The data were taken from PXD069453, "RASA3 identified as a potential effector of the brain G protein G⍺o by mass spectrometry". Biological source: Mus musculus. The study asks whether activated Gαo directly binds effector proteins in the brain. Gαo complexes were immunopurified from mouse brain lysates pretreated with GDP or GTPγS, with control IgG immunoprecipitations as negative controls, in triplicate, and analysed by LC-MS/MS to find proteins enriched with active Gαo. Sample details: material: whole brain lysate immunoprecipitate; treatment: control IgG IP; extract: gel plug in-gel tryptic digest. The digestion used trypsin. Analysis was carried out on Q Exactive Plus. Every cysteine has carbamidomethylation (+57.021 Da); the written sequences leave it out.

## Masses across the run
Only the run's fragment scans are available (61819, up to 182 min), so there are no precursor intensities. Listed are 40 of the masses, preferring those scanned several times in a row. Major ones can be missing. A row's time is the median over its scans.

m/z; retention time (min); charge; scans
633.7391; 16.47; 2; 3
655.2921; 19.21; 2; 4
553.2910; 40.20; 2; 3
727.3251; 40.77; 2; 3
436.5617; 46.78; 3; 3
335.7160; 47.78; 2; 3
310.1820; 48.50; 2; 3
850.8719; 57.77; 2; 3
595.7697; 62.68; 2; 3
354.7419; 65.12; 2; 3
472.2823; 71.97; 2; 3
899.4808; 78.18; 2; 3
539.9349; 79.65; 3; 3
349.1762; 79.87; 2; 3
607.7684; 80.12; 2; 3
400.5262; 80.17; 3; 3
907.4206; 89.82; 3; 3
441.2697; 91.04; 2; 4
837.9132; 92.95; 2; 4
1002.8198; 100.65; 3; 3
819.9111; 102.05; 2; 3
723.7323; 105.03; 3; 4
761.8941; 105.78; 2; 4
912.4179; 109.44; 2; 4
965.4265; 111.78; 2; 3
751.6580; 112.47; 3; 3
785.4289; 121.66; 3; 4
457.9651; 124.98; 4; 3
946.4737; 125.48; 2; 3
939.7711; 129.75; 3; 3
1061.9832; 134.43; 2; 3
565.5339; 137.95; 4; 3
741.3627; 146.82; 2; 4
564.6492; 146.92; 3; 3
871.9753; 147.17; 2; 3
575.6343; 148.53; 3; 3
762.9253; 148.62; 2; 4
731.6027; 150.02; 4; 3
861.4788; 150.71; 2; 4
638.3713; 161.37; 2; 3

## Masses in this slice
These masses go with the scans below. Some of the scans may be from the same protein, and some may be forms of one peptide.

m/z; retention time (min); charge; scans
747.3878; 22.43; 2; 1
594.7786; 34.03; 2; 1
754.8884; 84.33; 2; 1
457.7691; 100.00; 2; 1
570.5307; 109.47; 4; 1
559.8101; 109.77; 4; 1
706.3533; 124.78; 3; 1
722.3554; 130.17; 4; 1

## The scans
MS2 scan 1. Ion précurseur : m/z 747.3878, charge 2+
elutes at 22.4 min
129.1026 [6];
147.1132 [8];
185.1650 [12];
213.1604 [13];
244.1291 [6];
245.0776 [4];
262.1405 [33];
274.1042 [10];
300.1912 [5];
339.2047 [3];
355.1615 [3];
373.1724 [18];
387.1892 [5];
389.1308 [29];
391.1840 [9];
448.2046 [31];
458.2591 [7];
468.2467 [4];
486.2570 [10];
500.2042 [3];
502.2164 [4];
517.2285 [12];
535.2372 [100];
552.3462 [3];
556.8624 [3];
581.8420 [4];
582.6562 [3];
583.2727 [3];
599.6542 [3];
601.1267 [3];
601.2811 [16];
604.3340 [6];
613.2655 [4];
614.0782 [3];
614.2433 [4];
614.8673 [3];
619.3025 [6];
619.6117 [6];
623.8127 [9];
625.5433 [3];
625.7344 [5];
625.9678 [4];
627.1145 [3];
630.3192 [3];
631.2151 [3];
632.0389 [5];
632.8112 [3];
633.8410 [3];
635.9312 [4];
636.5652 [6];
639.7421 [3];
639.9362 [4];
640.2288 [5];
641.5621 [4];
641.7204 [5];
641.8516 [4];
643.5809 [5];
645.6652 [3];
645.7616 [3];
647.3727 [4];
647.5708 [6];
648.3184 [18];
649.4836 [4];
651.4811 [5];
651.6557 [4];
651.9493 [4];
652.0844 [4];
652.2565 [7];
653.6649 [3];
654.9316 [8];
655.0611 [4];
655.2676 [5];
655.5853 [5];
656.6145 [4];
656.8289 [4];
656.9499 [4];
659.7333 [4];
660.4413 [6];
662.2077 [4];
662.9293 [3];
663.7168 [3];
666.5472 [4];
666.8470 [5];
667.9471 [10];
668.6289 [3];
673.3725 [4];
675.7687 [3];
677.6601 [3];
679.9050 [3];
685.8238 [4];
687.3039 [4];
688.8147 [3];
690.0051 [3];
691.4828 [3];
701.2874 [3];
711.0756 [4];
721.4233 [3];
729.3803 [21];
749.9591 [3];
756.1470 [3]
Labelled peaks: nothing assigned
Likeliest peptide: unidentified

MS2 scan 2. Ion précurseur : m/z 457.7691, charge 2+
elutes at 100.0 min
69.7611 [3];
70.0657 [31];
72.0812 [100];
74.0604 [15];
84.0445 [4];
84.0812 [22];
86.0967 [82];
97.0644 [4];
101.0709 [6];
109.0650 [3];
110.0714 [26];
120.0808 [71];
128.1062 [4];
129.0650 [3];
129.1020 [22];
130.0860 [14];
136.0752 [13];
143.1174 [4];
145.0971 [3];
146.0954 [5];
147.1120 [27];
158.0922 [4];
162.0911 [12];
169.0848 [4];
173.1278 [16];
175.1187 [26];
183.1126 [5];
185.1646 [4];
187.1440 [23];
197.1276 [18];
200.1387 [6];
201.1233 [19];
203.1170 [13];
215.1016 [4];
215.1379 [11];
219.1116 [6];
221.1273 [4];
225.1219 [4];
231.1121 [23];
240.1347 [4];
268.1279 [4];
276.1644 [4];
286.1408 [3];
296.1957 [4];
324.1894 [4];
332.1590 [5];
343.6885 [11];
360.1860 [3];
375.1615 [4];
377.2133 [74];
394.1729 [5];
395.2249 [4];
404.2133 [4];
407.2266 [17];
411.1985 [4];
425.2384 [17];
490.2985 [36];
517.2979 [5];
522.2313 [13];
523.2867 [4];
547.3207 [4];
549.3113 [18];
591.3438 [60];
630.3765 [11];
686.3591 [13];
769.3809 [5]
Labelled peaks: 175.1187 y1 +R | 276.1644 y2 +T | 377.2133 y3 +T | 490.2985 y4 +I | 591.3438 y5 +T | 225.1219 b2 +[Gln->pyro-Glu]-QL | 324.1894 b3 +V | 425.2384 b4 +T | 158.0922 y1-NH3 | 360.1860 y3-NH3 | 407.2266 b4-H2O | 84.0445 a1 | 197.1276 a2 | 296.1957 a3 | 173.1278 int(VT-CO) | 183.1126 int(VT-H2O) | 187.1440 int(TI-CO) | 201.1233 int(VT) | 215.1379 int(TI) | 72.0812 imm. V | 74.0604 imm. T | 86.0967 imm. L/I | 101.0709 imm. Q
Likeliest peptide: [Gln->pyro-Glu]-QLVTITTR - 99%

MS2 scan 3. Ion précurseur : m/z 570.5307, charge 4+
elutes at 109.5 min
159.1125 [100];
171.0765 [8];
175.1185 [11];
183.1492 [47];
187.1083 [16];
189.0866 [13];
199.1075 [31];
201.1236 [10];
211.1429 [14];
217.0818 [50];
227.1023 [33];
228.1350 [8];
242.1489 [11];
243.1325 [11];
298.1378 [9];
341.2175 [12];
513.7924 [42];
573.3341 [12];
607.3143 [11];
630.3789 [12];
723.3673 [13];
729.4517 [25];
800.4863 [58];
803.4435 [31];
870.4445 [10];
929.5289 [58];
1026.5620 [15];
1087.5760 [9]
Labelled peaks: nothing assigned
Likeliest peptide: not identified

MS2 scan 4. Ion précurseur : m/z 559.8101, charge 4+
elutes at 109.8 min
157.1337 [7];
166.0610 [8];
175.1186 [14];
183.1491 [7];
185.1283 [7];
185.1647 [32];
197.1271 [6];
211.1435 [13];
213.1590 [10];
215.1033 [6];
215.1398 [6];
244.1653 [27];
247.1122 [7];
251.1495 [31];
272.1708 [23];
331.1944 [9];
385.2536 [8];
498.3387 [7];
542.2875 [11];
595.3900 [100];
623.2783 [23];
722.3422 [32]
Labelled peaks: 175.1186 y1 +R | 272.1708 y2 +P | 385.2536 y3 +I | 498.3387 y4 +L | 595.3900 y5 +P | 251.1495 b2 +IH | 623.2783 b6 | 722.3422 b7 +V | 183.1491 int(PL-CO) | 185.1647 int(VI-CO) | 197.1271 int(VP) | 211.1435 int(PL) | 213.1590 int(VI)
Likeliest peptide: IHAGDEVIQVNHQTVPLIPR - 90%

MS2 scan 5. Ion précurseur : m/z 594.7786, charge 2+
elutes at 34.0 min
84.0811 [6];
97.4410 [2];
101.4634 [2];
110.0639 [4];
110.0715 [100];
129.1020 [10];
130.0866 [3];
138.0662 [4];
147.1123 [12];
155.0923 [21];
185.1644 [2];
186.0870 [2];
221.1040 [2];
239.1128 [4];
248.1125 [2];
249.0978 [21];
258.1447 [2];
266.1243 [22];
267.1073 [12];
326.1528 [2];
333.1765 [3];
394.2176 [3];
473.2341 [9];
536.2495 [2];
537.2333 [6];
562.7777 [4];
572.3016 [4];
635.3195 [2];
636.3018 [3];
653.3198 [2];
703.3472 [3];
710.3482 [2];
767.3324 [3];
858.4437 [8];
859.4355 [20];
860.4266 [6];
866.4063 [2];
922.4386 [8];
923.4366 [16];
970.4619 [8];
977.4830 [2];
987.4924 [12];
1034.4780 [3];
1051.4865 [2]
Labelled peaks: nothing assigned
Likeliest peptide: unassigned

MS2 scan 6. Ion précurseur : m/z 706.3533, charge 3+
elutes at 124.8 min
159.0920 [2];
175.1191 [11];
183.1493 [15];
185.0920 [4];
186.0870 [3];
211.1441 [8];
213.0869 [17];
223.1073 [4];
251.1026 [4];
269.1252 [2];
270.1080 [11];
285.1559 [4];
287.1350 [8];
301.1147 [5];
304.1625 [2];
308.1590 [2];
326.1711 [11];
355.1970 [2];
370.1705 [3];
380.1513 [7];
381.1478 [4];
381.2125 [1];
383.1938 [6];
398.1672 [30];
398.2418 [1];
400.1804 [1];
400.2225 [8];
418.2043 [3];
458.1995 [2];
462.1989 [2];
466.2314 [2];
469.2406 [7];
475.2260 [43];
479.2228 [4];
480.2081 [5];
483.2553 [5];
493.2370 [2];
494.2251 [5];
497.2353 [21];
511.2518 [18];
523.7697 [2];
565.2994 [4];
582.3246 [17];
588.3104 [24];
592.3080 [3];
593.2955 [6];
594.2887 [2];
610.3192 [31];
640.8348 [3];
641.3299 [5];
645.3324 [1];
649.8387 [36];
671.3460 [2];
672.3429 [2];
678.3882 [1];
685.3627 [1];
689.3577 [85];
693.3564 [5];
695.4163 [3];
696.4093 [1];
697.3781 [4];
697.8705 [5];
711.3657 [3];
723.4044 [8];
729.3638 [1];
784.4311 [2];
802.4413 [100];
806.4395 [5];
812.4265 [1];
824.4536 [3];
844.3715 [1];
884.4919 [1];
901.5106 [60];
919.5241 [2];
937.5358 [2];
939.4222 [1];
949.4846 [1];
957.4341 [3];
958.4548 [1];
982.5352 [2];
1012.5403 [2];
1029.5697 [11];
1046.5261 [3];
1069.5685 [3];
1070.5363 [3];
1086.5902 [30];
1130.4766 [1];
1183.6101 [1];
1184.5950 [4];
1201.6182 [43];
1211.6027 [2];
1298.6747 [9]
Labelled peaks: nothing assigned
Likeliest peptide: unknown

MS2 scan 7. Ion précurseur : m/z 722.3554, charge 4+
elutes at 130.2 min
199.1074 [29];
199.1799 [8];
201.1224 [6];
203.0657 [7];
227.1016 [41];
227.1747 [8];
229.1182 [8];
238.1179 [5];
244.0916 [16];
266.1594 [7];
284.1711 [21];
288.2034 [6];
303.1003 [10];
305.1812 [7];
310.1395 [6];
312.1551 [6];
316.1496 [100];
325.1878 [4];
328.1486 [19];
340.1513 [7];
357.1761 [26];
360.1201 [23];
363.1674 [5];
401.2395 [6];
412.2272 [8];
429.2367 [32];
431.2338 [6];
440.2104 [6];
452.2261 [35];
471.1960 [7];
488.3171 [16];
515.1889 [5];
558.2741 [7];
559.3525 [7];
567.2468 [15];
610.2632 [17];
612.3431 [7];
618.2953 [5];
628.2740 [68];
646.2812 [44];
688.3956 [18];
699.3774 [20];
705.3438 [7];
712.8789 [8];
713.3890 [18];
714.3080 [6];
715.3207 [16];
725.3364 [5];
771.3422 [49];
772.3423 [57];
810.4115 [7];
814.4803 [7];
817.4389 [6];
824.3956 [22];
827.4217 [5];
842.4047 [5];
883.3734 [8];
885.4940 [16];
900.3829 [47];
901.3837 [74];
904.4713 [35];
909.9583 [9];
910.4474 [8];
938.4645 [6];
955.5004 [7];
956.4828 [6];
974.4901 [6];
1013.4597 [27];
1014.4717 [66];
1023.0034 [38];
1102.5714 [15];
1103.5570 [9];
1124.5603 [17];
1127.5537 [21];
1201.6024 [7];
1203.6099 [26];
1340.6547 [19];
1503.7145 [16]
Labelled peaks: 284.1711 y2 +HK | 412.2272 y3 +Q | 612.3431 y5 +SL | 699.3774 y6 +S | 955.5004 y8 +QQ | 1102.5714 y9 +F | 1203.6099 y10 +T | 1340.6547 y11 +H | 1503.7145 y12 +Y | 909.9583 y15^2 +TTL | 974.4901 y16^2 +E | 1023.0034 y17^2 +P | 244.0916 b2 +QD | 357.1761 b3 +I | 646.2812 b6 +MGT | 842.4047 b8 +PV | 266.1594 y2-H2O | 810.4115 y7-NH3 | 938.4645 y8-NH3 | 340.1513 b3-NH3 | 471.1960 b4-NH3 | 628.2740 b6-H2O | 725.3364 b7-H2O | 824.3956 b8-H2O | 310.1395 int(PET-H2O) | 328.1486 int(PET) | 705.3438 int(PETTLY)
Likeliest peptide: QDIMGTPVPETTLYHTFQQSSLQHK - 99%

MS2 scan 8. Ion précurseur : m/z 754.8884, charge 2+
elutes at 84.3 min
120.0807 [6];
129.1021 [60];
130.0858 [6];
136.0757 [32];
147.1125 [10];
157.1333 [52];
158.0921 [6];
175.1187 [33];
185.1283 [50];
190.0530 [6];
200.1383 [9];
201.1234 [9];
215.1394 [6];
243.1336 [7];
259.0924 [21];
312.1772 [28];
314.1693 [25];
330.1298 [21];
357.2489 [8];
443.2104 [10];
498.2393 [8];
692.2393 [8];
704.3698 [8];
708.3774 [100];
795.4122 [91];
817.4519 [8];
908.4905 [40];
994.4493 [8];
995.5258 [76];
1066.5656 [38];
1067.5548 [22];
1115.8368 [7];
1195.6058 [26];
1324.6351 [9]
Labelled peaks: 175.1187 y1 +R | 312.1772 y2 +H | 498.2393 y4 +GE | 708.3774 y6 +PL | 795.4122 y7 +S | 908.4905 y8 +L | 995.5258 y9 +S | 1066.5656 y10 +A | 1195.6058 y11 +E | 1324.6351 y12 +E | 185.1283 b2 +AL | 314.1693 b3 +E | 443.2104 b4 +E | 158.0921 y1-NH3 | 157.1333 a2 | 201.1234 int(SL) | 215.1394 int(LE-CO) | 243.1336 int(LE) | 259.0924 int(EE) | 330.1298 int(EEA)
Likeliest peptide: ALEEASLSPLGEHR - 99%

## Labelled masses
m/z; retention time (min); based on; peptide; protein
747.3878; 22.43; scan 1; not assigned; -
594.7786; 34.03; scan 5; not assigned; -
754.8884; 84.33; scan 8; ALEEASLSPLGEHR; Cnksr2
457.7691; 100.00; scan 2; [Gln->pyro-Glu]-QLVTITTR; Git1
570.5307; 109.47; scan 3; not assigned; -
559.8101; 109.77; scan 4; IHAGDEVIQVNHQTVPLIPR; a variant or close relative of Cnksr2
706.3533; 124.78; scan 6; not assigned; -
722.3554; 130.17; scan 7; QDIMGTPVPETTLYHTFQQSSLQHK; Cnksr2

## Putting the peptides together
- Scans 4, 7 and 8: 3 peptides of Connector enhancer of kinase suppressor of ras 2 (Cnksr2, Q80YA9) or of its close relatives.